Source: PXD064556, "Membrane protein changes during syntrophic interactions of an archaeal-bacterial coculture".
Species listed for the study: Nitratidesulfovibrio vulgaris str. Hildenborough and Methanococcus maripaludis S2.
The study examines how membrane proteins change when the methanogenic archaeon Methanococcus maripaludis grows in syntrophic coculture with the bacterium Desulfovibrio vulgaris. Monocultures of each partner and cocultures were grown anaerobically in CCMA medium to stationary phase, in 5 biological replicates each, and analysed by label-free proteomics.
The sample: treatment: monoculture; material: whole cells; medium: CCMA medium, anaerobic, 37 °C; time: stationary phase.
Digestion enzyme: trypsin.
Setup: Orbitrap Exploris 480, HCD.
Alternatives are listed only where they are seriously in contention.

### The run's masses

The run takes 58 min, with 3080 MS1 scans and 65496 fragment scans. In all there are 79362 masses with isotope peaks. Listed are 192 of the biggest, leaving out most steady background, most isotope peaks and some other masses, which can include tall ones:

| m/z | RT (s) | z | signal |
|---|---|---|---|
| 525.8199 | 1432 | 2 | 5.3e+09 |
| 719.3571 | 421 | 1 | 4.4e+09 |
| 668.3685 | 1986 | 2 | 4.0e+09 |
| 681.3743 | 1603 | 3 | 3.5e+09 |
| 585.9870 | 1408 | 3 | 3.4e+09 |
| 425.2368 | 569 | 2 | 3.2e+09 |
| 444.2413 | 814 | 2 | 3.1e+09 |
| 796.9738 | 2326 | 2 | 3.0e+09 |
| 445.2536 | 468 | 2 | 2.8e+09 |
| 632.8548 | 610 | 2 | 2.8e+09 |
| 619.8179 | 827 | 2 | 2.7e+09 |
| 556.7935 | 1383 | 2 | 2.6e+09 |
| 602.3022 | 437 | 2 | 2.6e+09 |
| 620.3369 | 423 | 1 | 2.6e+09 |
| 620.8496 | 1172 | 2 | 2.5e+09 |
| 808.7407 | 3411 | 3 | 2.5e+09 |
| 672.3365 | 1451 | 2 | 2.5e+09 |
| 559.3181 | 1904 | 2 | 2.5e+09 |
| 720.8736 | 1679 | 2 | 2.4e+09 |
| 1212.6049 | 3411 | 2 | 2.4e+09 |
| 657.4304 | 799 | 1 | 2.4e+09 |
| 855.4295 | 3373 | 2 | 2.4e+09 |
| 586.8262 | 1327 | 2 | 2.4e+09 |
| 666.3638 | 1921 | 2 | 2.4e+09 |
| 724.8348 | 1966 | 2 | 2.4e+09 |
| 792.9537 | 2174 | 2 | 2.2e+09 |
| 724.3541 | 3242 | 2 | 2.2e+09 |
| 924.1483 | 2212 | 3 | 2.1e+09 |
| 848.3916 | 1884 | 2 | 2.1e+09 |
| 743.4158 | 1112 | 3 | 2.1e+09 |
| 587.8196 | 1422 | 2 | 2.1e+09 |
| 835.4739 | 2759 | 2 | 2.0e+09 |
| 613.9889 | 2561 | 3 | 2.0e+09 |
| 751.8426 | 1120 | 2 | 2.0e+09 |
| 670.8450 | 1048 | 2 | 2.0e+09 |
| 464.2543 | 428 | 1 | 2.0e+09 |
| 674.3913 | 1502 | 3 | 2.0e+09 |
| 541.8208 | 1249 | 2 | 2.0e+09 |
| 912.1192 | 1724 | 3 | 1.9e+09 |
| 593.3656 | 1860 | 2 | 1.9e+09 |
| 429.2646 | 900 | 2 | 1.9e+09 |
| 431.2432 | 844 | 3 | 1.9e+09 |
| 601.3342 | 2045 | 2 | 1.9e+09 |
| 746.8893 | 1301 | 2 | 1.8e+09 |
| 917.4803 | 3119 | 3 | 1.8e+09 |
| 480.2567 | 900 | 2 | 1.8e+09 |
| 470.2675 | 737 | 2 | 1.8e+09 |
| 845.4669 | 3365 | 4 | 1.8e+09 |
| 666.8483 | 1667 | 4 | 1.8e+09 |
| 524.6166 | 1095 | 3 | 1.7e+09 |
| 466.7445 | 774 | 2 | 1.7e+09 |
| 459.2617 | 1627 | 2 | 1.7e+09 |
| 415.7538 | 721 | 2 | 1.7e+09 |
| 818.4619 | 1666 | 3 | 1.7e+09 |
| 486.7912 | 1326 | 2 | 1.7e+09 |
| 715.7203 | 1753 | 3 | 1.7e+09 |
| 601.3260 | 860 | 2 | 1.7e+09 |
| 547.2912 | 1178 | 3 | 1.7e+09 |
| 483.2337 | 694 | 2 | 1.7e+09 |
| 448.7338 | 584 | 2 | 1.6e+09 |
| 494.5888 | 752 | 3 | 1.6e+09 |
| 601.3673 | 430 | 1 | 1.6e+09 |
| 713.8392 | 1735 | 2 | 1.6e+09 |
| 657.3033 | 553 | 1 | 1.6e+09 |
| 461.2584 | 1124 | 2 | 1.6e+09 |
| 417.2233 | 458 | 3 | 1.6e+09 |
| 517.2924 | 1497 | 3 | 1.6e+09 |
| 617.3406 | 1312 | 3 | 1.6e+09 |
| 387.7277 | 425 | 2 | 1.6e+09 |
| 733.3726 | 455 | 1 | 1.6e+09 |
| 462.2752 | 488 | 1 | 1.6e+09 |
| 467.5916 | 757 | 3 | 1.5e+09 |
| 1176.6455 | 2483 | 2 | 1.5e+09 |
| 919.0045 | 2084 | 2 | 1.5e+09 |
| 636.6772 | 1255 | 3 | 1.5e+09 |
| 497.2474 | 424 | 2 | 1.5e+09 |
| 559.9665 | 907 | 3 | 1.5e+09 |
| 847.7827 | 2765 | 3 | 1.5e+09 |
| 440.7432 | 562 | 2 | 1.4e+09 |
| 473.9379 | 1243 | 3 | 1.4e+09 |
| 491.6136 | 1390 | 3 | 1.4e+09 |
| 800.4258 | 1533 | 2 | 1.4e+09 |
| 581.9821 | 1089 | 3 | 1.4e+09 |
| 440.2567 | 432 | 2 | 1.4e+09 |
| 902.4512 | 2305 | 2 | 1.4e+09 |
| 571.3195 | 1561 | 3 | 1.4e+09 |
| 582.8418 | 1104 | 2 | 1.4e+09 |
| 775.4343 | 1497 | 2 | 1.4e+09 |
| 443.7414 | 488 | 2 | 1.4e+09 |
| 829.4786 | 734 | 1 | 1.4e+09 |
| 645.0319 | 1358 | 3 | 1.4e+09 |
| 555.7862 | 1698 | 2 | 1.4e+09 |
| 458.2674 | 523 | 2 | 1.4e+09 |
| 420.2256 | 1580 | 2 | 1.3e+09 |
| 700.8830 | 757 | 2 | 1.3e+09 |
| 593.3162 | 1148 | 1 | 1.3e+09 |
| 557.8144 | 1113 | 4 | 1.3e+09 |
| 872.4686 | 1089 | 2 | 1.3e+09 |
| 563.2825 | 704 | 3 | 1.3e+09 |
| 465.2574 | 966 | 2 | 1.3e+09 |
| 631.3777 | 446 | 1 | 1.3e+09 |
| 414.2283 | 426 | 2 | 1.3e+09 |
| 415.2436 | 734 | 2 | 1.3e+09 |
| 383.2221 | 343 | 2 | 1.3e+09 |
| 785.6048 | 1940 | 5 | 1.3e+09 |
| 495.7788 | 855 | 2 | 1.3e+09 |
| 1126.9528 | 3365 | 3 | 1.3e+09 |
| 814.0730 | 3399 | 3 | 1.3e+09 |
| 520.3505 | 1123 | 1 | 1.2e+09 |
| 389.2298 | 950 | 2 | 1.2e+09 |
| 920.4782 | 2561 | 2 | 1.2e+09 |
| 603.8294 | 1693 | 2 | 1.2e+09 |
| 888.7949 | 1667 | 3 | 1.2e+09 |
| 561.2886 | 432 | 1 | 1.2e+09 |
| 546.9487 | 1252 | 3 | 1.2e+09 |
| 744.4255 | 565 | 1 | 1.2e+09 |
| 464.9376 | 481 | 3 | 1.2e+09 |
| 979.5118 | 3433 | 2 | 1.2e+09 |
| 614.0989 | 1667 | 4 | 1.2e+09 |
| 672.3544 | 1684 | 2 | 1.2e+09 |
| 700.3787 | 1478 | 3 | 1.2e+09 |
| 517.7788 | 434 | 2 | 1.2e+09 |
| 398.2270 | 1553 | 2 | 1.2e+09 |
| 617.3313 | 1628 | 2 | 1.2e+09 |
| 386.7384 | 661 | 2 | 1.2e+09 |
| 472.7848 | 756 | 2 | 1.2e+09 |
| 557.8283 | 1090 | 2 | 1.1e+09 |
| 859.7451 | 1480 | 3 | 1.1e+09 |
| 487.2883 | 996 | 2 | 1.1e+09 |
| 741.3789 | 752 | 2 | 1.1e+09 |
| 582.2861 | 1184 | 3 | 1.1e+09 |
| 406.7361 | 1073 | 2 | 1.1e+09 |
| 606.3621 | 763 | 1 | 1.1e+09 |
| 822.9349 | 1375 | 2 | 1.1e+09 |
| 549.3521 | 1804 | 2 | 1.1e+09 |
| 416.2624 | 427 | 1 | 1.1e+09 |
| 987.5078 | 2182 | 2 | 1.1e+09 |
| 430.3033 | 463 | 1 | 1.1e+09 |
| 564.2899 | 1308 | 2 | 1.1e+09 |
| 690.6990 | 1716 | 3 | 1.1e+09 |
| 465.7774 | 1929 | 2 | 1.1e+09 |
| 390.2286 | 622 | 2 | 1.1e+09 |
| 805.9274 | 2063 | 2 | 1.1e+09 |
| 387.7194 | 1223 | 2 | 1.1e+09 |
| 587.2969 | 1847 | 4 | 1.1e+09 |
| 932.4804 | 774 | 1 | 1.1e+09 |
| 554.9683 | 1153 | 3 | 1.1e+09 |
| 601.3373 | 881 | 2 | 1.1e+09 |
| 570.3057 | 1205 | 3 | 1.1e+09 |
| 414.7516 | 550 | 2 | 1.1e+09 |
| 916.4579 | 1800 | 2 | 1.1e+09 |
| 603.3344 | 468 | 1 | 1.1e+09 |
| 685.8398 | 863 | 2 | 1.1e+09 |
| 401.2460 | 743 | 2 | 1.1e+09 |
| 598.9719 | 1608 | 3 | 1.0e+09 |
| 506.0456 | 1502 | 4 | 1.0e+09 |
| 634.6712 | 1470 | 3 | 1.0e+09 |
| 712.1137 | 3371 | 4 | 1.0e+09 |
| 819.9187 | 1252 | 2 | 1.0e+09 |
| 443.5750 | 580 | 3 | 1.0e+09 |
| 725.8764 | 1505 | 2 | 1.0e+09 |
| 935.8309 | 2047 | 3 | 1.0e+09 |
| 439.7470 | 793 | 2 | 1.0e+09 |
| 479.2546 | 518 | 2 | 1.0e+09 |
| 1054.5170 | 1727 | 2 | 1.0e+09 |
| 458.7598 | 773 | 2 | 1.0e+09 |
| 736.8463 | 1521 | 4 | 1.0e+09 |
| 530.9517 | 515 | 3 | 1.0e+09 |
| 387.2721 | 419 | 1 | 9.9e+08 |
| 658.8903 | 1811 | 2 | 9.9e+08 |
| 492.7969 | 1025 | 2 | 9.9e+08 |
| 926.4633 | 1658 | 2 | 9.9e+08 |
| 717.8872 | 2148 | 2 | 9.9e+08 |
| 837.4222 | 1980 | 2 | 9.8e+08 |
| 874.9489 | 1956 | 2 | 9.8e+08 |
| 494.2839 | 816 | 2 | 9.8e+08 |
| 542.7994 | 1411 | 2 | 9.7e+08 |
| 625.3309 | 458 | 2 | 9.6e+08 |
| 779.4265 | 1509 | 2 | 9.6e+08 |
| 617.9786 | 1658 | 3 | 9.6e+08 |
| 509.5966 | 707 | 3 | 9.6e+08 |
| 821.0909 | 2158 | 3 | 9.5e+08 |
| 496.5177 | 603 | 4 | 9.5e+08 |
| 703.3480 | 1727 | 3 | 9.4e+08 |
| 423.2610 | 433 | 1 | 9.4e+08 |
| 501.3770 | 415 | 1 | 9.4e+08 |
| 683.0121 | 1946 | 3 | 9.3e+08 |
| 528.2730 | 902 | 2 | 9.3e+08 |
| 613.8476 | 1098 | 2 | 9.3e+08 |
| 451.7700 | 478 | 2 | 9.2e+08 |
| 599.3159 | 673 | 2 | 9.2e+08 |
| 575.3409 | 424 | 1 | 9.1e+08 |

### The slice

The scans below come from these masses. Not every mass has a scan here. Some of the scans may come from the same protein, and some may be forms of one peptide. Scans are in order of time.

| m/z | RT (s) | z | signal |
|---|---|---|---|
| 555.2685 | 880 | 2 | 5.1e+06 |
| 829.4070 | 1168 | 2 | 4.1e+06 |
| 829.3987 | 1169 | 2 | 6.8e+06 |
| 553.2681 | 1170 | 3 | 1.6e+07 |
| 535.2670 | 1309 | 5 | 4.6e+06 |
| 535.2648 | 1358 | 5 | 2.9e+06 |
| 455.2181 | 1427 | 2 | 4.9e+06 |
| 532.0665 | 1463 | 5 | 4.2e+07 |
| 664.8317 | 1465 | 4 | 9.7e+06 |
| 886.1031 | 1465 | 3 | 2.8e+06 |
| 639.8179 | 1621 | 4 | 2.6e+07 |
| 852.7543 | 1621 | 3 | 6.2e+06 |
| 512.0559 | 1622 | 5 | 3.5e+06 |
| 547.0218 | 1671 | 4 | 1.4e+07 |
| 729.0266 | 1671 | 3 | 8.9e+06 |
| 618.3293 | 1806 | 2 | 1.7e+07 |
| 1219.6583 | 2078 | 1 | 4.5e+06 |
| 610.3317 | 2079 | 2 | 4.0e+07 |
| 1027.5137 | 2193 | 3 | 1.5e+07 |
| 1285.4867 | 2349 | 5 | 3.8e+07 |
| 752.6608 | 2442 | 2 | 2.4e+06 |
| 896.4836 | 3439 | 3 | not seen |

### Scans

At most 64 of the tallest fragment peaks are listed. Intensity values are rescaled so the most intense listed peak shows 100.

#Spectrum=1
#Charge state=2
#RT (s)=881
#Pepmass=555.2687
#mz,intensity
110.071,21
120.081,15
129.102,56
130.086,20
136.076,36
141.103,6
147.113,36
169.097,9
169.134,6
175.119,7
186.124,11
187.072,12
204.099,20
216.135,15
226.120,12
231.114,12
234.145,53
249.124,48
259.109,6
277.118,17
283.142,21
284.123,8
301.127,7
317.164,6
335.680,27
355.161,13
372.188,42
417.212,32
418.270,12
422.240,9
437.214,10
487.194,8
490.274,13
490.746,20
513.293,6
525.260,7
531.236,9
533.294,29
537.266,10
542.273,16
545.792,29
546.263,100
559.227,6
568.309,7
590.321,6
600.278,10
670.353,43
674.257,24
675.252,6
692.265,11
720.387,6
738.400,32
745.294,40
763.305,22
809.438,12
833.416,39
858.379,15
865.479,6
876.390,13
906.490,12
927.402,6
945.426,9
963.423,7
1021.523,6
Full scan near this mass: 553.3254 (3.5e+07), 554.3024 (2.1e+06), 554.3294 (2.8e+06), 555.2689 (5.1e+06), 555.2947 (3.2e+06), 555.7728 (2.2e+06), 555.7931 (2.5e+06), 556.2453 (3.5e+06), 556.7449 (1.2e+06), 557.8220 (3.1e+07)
Peak annotations:
147.113	y1
234.145	y2
418.270	y4
533.294	y5
670.353	y6
335.680	y6(2+)
833.416	y7
417.212	y7(2+)
490.746	y8(2+)
277.118	b2
692.265	b5
763.305	b6
876.390	b7
963.423	b8
129.102	y1-H2O
130.086	y1-NH3
216.135	y2-H2O
259.109	b2-H2O
559.227	b4-H2O
674.257	b5-H2O
745.294	b6-H2O
858.379	b7-H2O
249.124	a2
546.263	precursor-H2O(2+)
187.072	int. DA
301.127	int. YH
437.214	int. HDAI
487.194	int. YHDA
110.071	imm. H
120.081	imm. F
136.076	imm. Y
Peptide candidates:
1. EFYHDAISK [99%]

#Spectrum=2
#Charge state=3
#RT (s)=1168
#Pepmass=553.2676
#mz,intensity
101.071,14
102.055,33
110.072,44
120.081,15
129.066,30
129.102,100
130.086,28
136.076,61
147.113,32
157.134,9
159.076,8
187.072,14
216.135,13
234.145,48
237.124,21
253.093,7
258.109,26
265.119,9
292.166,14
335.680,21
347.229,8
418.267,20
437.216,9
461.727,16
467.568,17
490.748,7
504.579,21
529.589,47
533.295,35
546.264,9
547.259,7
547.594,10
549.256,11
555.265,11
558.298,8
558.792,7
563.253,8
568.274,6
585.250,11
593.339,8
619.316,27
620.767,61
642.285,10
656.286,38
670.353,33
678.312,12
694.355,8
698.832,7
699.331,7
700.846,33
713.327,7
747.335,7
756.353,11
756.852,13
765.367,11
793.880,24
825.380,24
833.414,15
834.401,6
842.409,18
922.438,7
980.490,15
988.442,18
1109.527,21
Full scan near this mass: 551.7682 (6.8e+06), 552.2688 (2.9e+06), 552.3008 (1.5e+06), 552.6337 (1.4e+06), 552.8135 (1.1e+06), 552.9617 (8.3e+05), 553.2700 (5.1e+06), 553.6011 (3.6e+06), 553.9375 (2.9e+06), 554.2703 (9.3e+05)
Relative to scan 1, the neutral mass is about 548.26 Da heavier. Recurring here: that scan's y1, y2, y4, y5, y6, y6(2+), y7 and y8(2+). Moved by the same mass: that scan's b2 to 825.380 (b7 here).
Peak annotations:
147.113	y1
234.145	y2
347.229	y3
418.267	y4
533.295	y5
670.353	y6
335.680	y6(2+)
833.414	y7
980.490	y8
490.748	y8(2+)
1109.527	y9
555.265	y9(2+)
619.316	y10(2+)
700.846	y11(2+)
467.568	y11(3+)
765.367	y12(2+)
793.880	y13(2+)
529.589	y13(3+)
129.066	b2
258.109	b3
678.312	b6
825.380	b7
988.442	b8
563.253	b9(2+)
620.767	b10(2+)
656.286	b11(2+)
129.102	y1-H2O
130.086	y1-NH3
216.135	y2-H2O
546.264	y9-H2O(2+)
756.852	y12-NH3(2+)
747.335	b13-H2O(2+)
101.071	a2
547.259	precursor-H2O(3+)
547.594	precursor-NH3(3+)
159.076	int. GE-CO
187.072	int. GE
253.093	int. HD
292.166	int. YK
437.216	int. HDAI
568.274	int. YKEF
102.055	imm. E
110.072	imm. H
120.081	imm. F
136.076	imm. Y
Peptide candidates:
1. AGEYKEFYHDAISK [99%]

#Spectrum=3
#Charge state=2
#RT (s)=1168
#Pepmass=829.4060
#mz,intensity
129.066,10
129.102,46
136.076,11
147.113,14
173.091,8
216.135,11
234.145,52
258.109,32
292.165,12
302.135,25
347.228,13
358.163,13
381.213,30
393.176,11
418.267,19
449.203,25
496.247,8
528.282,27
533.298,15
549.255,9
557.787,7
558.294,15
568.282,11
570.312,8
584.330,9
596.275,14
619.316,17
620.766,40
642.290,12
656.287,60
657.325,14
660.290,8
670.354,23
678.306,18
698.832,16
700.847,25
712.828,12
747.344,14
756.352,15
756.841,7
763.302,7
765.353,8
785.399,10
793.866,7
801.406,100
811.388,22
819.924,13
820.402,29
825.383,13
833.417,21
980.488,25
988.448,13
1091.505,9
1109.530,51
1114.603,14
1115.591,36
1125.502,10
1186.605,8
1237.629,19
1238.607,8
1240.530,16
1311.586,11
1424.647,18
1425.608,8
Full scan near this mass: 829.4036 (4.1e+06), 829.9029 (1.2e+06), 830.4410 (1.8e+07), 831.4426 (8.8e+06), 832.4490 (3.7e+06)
The same neutral mass as scan 2, in a different charge state and at about the same time. Shared peaks include that scan's y4, y5, y6, y7, y8, y9, y10(2+) and y11(2+).
Peak annotations:
147.113	y1
234.145	y2
347.228	y3
418.267	y4
533.298	y5
670.354	y6
833.417	y7
980.488	y8
1109.530	y9
1237.629	y10
619.316	y10(2+)
700.847	y11(2+)
129.066	b2
258.109	b3
678.306	b6
825.383	b7
988.448	b8
1125.502	b9
1240.530	b10
620.766	b10(2+)
656.287	b11(2+)
1424.647	b12
712.828	b12(2+)
756.352	b13(2+)
129.102	y1-H2O
216.135	y2-H2O
1091.505	y9-H2O
747.344	b13-H2O(2+)
820.402	precursor-H2O(2+)
292.165	int. YK
568.282	int. YKEF
136.076	imm. Y
Peptide candidates:
1. AGEYKEFYHDAISK [90%]

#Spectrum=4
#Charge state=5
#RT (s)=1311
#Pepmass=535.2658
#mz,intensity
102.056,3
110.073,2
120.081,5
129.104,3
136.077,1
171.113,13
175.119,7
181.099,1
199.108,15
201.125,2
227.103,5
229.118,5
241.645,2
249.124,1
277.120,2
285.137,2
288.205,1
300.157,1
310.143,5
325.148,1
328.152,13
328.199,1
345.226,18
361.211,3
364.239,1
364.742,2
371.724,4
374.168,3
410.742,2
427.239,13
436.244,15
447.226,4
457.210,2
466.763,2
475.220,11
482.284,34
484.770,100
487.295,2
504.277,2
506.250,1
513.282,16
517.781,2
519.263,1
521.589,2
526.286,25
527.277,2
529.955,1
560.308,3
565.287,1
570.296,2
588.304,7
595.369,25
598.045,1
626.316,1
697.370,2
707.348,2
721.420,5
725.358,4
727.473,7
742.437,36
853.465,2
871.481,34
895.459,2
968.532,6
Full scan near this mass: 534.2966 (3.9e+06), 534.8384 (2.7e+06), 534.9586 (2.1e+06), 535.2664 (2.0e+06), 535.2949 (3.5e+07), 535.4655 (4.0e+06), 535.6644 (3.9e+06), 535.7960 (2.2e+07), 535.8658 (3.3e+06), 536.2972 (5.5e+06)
Peak annotations:
175.119	y1
487.295	y4
721.420	y6
361.211	y6(2+)
410.742	y7(2+)
626.316	y15(3+)
707.348	y17(3+)
285.137	b2
277.120	b4(2+)
102.056	imm. E
110.073	imm. H
120.081	imm. F
136.077	imm. Y
Peptide candidates:
1. FHMHDKYNKFEIM(+15.99)DVPHLQAR [75%]
2. FHM(+15.99)HDKYNKFEIMDVPHLQAR [15%]
The site of the modification is ambiguous.
Probable second peptide in the scan: TPEFIHGLR, 2+, precursor 535.30. Ions: b2 199.108, b3 328.152, y3 345.226, b4 475.220, y4 482.284, b5 588.304, y5 595.369, b6 725.358, y6 742.437, y7 871.481, y8 968.532

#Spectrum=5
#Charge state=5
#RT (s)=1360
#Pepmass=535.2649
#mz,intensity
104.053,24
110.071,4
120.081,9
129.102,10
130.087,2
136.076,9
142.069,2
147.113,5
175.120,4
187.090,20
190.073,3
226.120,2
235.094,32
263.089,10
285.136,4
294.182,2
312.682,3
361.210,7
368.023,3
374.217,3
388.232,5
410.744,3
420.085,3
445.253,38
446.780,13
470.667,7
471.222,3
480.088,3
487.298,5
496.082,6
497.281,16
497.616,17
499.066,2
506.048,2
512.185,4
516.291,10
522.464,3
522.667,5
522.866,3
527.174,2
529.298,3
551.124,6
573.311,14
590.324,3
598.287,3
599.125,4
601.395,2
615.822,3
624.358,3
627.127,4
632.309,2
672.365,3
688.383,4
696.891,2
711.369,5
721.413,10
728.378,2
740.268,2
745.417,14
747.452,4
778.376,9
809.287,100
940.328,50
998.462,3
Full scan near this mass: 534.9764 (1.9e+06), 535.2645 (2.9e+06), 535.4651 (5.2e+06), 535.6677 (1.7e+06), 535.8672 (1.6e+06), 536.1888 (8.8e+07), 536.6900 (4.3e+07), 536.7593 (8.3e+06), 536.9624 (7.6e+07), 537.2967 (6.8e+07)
Peak annotations:
175.120	y1
374.217	y3
487.298	y4
624.358	y5
312.682	y5(2+)
721.413	y6
361.210	y6(2+)
410.744	y7(2+)
590.324	y10(2+)
728.378	y12(2+)
285.136	b2
522.464	precursor-CH4SO(5+)
104.053	imm. M
110.071	imm. H
120.081	imm. F
136.076	imm. Y
522.667	precursor-CH4SO(5+) isotope
522.866	precursor-CH4SO(5+) 2nd isotope
Peptide candidates:
1. FHM(+15.99)HDKYNKFEIMDVPHLQAR [85%]

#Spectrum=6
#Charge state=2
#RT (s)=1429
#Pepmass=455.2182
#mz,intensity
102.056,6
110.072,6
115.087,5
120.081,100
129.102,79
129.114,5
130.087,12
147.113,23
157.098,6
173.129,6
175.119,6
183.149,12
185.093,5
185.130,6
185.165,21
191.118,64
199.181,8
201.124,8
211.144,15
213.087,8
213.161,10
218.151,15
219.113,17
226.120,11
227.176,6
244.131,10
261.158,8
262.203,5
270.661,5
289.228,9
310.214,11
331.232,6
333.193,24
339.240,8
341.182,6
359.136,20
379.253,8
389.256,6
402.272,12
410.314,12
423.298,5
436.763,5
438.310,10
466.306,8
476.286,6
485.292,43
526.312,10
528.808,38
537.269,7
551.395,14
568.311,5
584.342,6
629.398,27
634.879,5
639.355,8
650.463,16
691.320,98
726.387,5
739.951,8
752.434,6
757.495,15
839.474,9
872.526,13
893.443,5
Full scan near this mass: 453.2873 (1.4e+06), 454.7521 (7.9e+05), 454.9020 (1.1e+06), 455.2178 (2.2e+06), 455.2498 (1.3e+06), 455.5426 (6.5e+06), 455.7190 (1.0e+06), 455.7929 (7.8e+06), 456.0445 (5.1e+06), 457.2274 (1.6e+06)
Peak annotations: none
Peptide candidates: not identified
A peptide near this m/z would explain some peaks: LVKPLVLSPDKGAVALAK, 4+, precursor 455.54. Ions: y1 147.113, b2 213.161, y2 218.151, y3 331.232, y4 402.272, b4 438.310, b5 551.395, y7 629.398, b6 650.463, y8 757.495, y9 872.526

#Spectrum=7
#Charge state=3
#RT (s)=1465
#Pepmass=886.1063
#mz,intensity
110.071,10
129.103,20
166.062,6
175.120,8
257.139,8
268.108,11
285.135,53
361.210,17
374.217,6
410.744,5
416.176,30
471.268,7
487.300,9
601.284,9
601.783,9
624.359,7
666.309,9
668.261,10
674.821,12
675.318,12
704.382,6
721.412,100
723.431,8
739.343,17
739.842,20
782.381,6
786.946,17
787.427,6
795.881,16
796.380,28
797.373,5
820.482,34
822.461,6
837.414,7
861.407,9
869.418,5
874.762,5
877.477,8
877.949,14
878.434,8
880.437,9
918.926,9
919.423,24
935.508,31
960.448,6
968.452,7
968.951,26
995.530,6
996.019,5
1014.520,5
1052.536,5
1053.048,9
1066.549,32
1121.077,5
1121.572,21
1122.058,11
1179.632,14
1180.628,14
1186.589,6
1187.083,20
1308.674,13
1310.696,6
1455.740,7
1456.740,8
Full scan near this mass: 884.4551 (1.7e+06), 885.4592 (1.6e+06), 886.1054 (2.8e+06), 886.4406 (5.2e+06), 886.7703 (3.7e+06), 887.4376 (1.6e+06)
Compared with scan 5, the neutral mass is about 15.99 Da lighter. Shared peaks include that scan's b2, y1, y3, y4, y5, y6, y6(2+) and y7(2+).
Peak annotations:
175.120	y1
374.217	y3
487.300	y4
624.359	y5
721.412	y6
361.210	y6(2+)
820.482	y7
410.744	y7(2+)
935.508	y8
1066.549	y9
1179.632	y10
1308.674	y11
1455.740	y12
1052.536	y17(2+)
1121.077	y18(2+)
1186.589	y19(2+)
285.135	b2
416.176	b3
668.261	b5
601.284	b9(2+)
674.821	b10(2+)
739.343	b11(2+)
795.881	b12(2+)
861.407	b13(2+)
968.452	b15(2+)
704.382	y6-NH3
666.309	b10-NH3(2+)
257.139	a2
880.437	precursor-NH3(3+)
110.071	imm. H
601.783	b9(2+) isotope
675.318	b10(2+) isotope
739.842	b11(2+) isotope
796.380	b12(2+) isotope
1180.628	y10 isotope
1456.740	y12 isotope
Peptide candidates:
1. FHMHDKYNKFEIMDVPHLQAR [99%]

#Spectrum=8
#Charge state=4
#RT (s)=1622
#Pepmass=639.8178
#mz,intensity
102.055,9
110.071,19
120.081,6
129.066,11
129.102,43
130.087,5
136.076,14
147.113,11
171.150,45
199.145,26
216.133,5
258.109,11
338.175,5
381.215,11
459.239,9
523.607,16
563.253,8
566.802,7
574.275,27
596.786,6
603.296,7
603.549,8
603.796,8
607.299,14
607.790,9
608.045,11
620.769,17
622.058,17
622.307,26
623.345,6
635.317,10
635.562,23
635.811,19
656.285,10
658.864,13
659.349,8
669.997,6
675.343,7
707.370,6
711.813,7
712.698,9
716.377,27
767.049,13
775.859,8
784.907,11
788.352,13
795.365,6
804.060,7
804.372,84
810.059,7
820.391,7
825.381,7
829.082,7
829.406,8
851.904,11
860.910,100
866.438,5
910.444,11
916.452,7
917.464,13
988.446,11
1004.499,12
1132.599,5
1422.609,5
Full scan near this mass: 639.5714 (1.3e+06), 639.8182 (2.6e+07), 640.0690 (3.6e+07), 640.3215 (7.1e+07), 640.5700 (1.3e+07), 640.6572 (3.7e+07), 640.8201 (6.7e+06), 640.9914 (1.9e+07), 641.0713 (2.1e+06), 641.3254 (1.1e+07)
Against scan 3, this peptide measures about 898.44 Da heavier. Recurring here: scan 3's b2, b3, b7, b8, b10(2+), b11(2+) and y1. Moved by the same mass: that scan's y2 to 1132.599 (y9 here).
Peak annotations:
147.113	y1
675.343	y5
338.175	y5(2+)
917.464	y7
459.239	y7(2+)
1132.599	y9
566.802	y9(2+)
623.345	y10(2+)
658.864	y11(2+)
716.377	y12(2+)
784.907	y13(2+)
523.607	y13(3+)
866.438	y14(2+)
1004.499	y16(2+)
669.997	y16(3+)
712.698	y17(3+)
767.049	y18(3+)
810.059	y19(3+)
622.058	y20(4+)
129.066	b2
258.109	b3
825.381	b7
988.446	b8
563.253	b9(2+)
620.769	b10(2+)
656.285	b11(2+)
820.391	b14(2+)
129.102	y1-H2O
130.087	y1-NH3
707.370	y12-H2O(2+)
635.317	precursor-H2O(4+)
635.562	precursor-NH3(4+)
216.133	int. SK
102.055	imm. E
110.071	imm. H
120.081	imm. F
136.076	imm. Y
622.307	y20(4+) isotope
635.811	precursor-NH3(4+) isotope
Peptide candidates:
1. AGEYKEFYHDAISKIEERENK [99%]

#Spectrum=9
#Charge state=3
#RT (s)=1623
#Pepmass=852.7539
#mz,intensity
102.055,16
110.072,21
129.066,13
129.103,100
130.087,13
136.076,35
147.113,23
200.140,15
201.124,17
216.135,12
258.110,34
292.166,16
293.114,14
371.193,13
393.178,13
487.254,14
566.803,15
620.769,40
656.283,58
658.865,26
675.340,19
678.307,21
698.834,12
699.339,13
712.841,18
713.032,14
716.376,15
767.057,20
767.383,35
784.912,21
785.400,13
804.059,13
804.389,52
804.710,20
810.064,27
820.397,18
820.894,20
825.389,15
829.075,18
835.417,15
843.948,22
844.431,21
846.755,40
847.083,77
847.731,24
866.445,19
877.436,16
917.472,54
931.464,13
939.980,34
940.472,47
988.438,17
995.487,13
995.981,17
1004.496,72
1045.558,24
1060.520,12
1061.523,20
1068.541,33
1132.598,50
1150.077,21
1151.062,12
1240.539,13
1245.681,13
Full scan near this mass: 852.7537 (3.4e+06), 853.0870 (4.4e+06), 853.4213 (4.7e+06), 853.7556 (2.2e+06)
The same neutral mass as scan 8, at another charge and at about the same time. Shared peaks include scan 8's y9(2+), y11(2+), y12(2+), y13(2+), y14(2+), y16(2+), y18(3+) and y19(3+).
Peak annotations:
147.113	y1
675.340	y5
804.389	y6
917.472	y7
1045.558	y8
1132.598	y9
566.803	y9(2+)
1245.681	y10
658.865	y11(2+)
716.376	y12(2+)
784.912	y13(2+)
866.445	y14(2+)
939.980	y15(2+)
1004.496	y16(2+)
1068.541	y17(2+)
1150.077	y18(2+)
767.057	y18(3+)
810.064	y19(3+)
829.075	y20(3+)
129.066	b2
258.110	b3
678.307	b6
825.389	b7
988.438	b8
1240.539	b10
620.769	b10(2+)
656.283	b11(2+)
712.841	b12(2+)
820.397	b14(2+)
129.103	y1-H2O
130.087	y1-NH3
931.464	y15-NH3(2+)
995.487	y16-H2O(2+)
995.981	y16-NH3(2+)
846.755	precursor-H2O(3+)
847.083	precursor-NH3(3+)
201.124	int. IS
216.135	int. SK
292.166	int. YK
293.114	int. EY
102.055	imm. E
110.072	imm. H
136.076	imm. Y
820.894	b14(2+) isotope
Peptide candidates:
1. AGEYKEFYHDAISKIEERENK [99%]

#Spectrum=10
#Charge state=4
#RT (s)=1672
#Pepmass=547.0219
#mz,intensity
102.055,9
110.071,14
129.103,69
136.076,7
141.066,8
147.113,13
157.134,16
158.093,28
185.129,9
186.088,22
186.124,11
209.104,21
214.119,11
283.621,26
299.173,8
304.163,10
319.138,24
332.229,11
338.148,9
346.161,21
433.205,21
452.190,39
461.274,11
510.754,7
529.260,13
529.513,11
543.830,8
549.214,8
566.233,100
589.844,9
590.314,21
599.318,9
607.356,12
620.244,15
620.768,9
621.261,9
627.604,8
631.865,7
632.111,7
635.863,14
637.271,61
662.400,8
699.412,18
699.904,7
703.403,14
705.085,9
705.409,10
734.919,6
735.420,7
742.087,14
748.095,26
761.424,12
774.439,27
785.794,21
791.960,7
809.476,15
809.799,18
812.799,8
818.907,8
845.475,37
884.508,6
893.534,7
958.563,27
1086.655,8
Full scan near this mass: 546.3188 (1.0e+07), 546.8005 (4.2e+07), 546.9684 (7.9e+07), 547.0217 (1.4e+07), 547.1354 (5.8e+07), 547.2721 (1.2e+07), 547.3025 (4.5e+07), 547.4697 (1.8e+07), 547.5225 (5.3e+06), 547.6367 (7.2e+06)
Compared with scan 9, the neutral mass is about 371.18 Da lighter. The peaks in common include that scan's b10(2+). Shifted by that mass, divided by the ion's charge: that scan's y5 to 304.163 (y2 here), y6 to 433.205 (y3 here), y9 to 761.424 (y6 here), y13(2+) to 599.318 (y10(2+) here), y16(2+) to 818.907 (y13(2+) here).
Peak annotations:
304.163	y2
433.205	y3
761.424	y6
599.318	y10(2+)
818.907	y13(2+)
620.768	b10(2+)
158.093	y1-NH3
529.260	y4-NH3
590.314	y10-H2O(2+)
102.055	imm. E
110.071	imm. H
136.076	imm. Y
Peptide candidates:
1. AGEYKEFYHDAISKIEER [90%]

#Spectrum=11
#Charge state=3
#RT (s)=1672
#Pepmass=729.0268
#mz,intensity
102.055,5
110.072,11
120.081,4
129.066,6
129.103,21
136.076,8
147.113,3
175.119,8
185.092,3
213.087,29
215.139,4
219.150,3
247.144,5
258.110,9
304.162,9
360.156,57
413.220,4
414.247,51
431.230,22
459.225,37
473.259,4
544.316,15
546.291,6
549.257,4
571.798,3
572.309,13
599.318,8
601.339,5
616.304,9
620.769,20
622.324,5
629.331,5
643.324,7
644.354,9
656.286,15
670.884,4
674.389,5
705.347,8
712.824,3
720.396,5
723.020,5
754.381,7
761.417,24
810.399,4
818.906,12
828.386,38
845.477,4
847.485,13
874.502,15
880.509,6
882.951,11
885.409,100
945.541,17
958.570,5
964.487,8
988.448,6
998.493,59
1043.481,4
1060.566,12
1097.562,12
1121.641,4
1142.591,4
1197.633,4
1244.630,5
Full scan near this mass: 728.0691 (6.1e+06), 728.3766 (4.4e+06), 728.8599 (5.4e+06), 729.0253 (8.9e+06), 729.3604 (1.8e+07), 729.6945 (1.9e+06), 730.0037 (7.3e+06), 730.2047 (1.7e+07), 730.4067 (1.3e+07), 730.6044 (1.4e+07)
Same neutral mass as scan 10, in a different charge state and at about the same time. Shared peaks include scan 10's b10(2+), y2, y6, y10(2+) and y13(2+).
Peak annotations:
175.119	y1
304.162	y2
546.291	y4
674.389	y5
761.417	y6
874.502	y7
945.541	y8
1060.566	y9
1197.633	y10
599.318	y10(2+)
754.381	y12(2+)
818.906	y13(2+)
882.951	y14(2+)
964.487	y15(2+)
643.324	y15(3+)
705.347	y17(3+)
129.066	b2
258.110	b3
988.448	b8
620.769	b10(2+)
656.286	b11(2+)
712.824	b12(2+)
810.399	y13-NH3(2+)
723.020	precursor-H2O(3+)
102.055	imm. E
110.072	imm. H
120.081	imm. F
136.076	imm. Y
Peptide candidates:
1. AGEYKEFYHDAISKIEER [99%]

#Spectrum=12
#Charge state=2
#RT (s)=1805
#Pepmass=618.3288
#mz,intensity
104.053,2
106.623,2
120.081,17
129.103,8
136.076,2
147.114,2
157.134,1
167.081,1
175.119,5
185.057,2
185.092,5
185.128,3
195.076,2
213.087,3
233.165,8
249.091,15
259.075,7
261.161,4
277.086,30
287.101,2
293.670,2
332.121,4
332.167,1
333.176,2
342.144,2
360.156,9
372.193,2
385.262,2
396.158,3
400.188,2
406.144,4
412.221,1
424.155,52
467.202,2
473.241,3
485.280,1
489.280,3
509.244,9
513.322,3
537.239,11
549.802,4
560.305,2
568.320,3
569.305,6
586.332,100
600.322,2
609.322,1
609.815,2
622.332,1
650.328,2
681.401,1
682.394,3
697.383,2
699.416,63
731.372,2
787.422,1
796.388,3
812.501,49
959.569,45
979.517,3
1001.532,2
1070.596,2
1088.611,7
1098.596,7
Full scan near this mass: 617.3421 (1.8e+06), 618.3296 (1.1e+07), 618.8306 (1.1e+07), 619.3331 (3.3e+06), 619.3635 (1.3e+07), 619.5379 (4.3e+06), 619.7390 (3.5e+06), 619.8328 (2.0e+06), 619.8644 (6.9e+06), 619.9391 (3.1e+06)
Peak annotations:
175.119	y1
489.280	y4
586.332	y5
293.670	y5(2+)
699.416	y6
812.501	y7
959.569	y8
1088.611	y9
277.086	b2
424.155	b3
537.239	b4
650.328	b5
568.320	y5-H2O
569.305	y5-NH3
681.401	y6-H2O
682.394	y6-NH3
1070.596	y9-H2O
213.087	b2-CH4SO
259.075	b2-H2O
360.156	b3-CH4SO
406.144	b3-H2O
473.241	b4-CH4SO
249.091	a2
396.158	a3
509.244	a4
622.332	a5
609.322	precursor-H2O(2+)
609.815	precursor-NH3(2+)
167.081	int. PS-H2O
185.092	int. PS
233.165	int. FI-CO
261.161	int. FI
412.221	int. LPSN
104.053	imm. M
120.081	imm. F
Peptide candidates:
1. M(+15.99)EFILPSNIR [99%]

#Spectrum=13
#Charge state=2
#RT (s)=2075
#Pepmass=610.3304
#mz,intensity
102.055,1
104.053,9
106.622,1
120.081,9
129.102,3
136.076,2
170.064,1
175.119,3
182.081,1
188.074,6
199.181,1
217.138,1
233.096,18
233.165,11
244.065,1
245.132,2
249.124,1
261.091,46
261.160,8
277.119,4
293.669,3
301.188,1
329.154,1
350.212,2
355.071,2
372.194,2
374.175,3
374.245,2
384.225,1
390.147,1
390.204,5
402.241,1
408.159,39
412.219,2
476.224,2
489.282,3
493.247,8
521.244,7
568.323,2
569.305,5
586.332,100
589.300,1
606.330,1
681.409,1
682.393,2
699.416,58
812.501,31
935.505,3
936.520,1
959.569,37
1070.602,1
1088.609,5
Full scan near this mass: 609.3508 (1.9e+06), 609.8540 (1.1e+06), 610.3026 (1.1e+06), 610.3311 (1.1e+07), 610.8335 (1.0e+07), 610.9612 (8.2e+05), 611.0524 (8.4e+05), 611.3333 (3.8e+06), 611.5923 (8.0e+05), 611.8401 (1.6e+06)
Relative to scan 12, the neutral mass is about 16.00 Da lighter. Recurring here: that scan's y1, y4, y5, y5(2+), y6, y7, y8 and y9. Shifted by that mass: scan 12's b2 to 261.091, b3 to 408.159, b4 to 521.244.
Peak annotations:
175.119	y1
489.282	y4
586.332	y5
293.669	y5(2+)
699.416	y6
350.212	y6(2+)
812.501	y7
959.569	y8
1088.609	y9
261.091	b2
408.159	b3
521.244	b4
568.323	y5-H2O
569.305	y5-NH3
681.409	y6-H2O
682.393	y6-NH3
1070.602	y9-H2O
390.147	b3-H2O
233.096	a2
493.247	a4
233.165	int. FI-CO
249.124	int. EF-CO
261.160	int. FI
277.119	int. EF
372.194	int. EFI-H2O
374.245	int. FIL
390.204	int. EFI
412.219	int. LPSN
102.055	imm. E
104.053	imm. M
120.081	imm. F
Peptide candidates:
1. MEFILPSNIR [99%]

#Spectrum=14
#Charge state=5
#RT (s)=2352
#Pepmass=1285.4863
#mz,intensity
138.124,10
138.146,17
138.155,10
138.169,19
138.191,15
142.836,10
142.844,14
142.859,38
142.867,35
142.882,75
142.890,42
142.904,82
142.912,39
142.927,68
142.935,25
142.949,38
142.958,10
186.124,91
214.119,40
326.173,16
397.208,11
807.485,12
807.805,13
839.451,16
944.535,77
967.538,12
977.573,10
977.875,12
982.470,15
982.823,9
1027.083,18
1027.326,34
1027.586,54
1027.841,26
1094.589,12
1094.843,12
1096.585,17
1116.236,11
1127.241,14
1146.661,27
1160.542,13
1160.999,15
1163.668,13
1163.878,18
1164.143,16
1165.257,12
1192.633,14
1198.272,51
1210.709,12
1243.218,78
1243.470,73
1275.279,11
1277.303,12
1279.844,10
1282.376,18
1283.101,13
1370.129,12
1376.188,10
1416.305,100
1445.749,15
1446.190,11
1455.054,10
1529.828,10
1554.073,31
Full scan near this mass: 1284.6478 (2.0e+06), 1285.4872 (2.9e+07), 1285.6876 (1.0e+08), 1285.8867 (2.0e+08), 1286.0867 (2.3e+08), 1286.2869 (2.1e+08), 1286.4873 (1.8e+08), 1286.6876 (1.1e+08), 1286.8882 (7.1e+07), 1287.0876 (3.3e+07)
Peak annotations: none
Peptide candidates: unidentified

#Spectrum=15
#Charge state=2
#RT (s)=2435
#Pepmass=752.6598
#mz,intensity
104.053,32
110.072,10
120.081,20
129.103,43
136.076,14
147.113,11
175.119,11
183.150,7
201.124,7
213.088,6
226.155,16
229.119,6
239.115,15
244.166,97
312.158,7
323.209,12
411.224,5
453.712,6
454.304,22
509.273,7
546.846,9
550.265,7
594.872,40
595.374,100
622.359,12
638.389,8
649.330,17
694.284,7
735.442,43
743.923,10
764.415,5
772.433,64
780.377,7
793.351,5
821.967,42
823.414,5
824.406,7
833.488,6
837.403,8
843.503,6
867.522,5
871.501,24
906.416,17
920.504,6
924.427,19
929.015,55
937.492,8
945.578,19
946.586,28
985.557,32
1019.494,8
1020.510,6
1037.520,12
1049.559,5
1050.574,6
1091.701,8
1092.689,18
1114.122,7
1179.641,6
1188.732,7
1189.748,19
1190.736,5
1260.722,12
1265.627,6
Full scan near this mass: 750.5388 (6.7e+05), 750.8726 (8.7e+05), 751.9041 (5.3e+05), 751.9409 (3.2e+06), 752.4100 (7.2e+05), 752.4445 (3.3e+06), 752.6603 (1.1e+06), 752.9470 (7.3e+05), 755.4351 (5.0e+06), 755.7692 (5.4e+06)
Peak annotations: none
Peptide candidates: unknown

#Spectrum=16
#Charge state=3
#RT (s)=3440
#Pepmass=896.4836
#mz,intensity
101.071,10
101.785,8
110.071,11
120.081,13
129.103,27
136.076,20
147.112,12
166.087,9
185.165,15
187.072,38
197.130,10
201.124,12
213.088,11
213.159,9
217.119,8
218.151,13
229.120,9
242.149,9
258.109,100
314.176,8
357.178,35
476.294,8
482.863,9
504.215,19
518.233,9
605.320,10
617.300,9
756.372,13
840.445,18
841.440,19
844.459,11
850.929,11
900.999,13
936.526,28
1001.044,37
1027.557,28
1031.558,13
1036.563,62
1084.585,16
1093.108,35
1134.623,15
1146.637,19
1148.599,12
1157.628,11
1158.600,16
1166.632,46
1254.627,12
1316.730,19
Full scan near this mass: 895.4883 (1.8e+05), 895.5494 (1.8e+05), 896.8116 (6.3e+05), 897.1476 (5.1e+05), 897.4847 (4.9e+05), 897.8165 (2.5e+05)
Peak annotations: none
Peptide candidates: unassigned

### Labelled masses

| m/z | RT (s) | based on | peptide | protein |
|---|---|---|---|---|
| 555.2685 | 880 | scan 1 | EFYHDAISK | Uncharacterized protein (Q6M0T6) |
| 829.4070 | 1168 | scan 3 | AGEYKEFYHDAISK | Uncharacterized protein (Q6M0T6) |
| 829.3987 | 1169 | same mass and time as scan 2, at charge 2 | AGEYKEFYHDAISK | Uncharacterized protein (Q6M0T6) |
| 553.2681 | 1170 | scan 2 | AGEYKEFYHDAISK | Uncharacterized protein (Q6M0T6) |
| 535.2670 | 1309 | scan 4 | FHMHDKYNKFEIM(+15.99)DVPHLQAR (site uncertain) | Uncharacterized protein (Q6M0G9) |
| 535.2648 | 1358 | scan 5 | FHM(+15.99)HDKYNKFEIMDVPHLQAR | Uncharacterized protein (Q6M0G9) |
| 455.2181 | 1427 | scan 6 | not assigned | - |
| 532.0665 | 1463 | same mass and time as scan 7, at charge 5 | FHMHDKYNKFEIMDVPHLQAR | Uncharacterized protein (Q6M0G9) |
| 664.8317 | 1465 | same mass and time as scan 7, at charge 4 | FHMHDKYNKFEIMDVPHLQAR | Uncharacterized protein (Q6M0G9) |
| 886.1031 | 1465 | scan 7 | FHMHDKYNKFEIMDVPHLQAR | Uncharacterized protein (Q6M0G9) |
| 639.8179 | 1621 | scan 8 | AGEYKEFYHDAISKIEERENK | Uncharacterized protein (Q6M0T6) |
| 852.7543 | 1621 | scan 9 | AGEYKEFYHDAISKIEERENK | Uncharacterized protein (Q6M0T6) |
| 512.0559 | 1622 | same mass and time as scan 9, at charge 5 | AGEYKEFYHDAISKIEERENK | Uncharacterized protein (Q6M0T6) |
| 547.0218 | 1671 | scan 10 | AGEYKEFYHDAISKIEER | Uncharacterized protein (Q6M0T6) |
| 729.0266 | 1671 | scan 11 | AGEYKEFYHDAISKIEER | Uncharacterized protein (Q6M0T6) |
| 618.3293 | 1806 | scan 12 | M(+15.99)EFILPSNIR | Uncharacterized protein (Q6M0T6) |
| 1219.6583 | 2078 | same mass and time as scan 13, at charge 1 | MEFILPSNIR | Uncharacterized protein (Q6M0T6) |
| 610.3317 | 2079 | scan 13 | MEFILPSNIR | Uncharacterized protein (Q6M0T6) |
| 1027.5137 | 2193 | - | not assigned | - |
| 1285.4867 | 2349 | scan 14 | not assigned | - |
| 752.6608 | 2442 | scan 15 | not assigned | - |
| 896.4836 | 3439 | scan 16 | not assigned | - |

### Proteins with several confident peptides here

- Scans 1, 2, 3, 8, 9, 10, 11, 12 and 13: 5 peptides of Uncharacterized protein (MMP0182, Q6M0T6). These scans cover residues 1-10 and 38-58 of its 70 residues.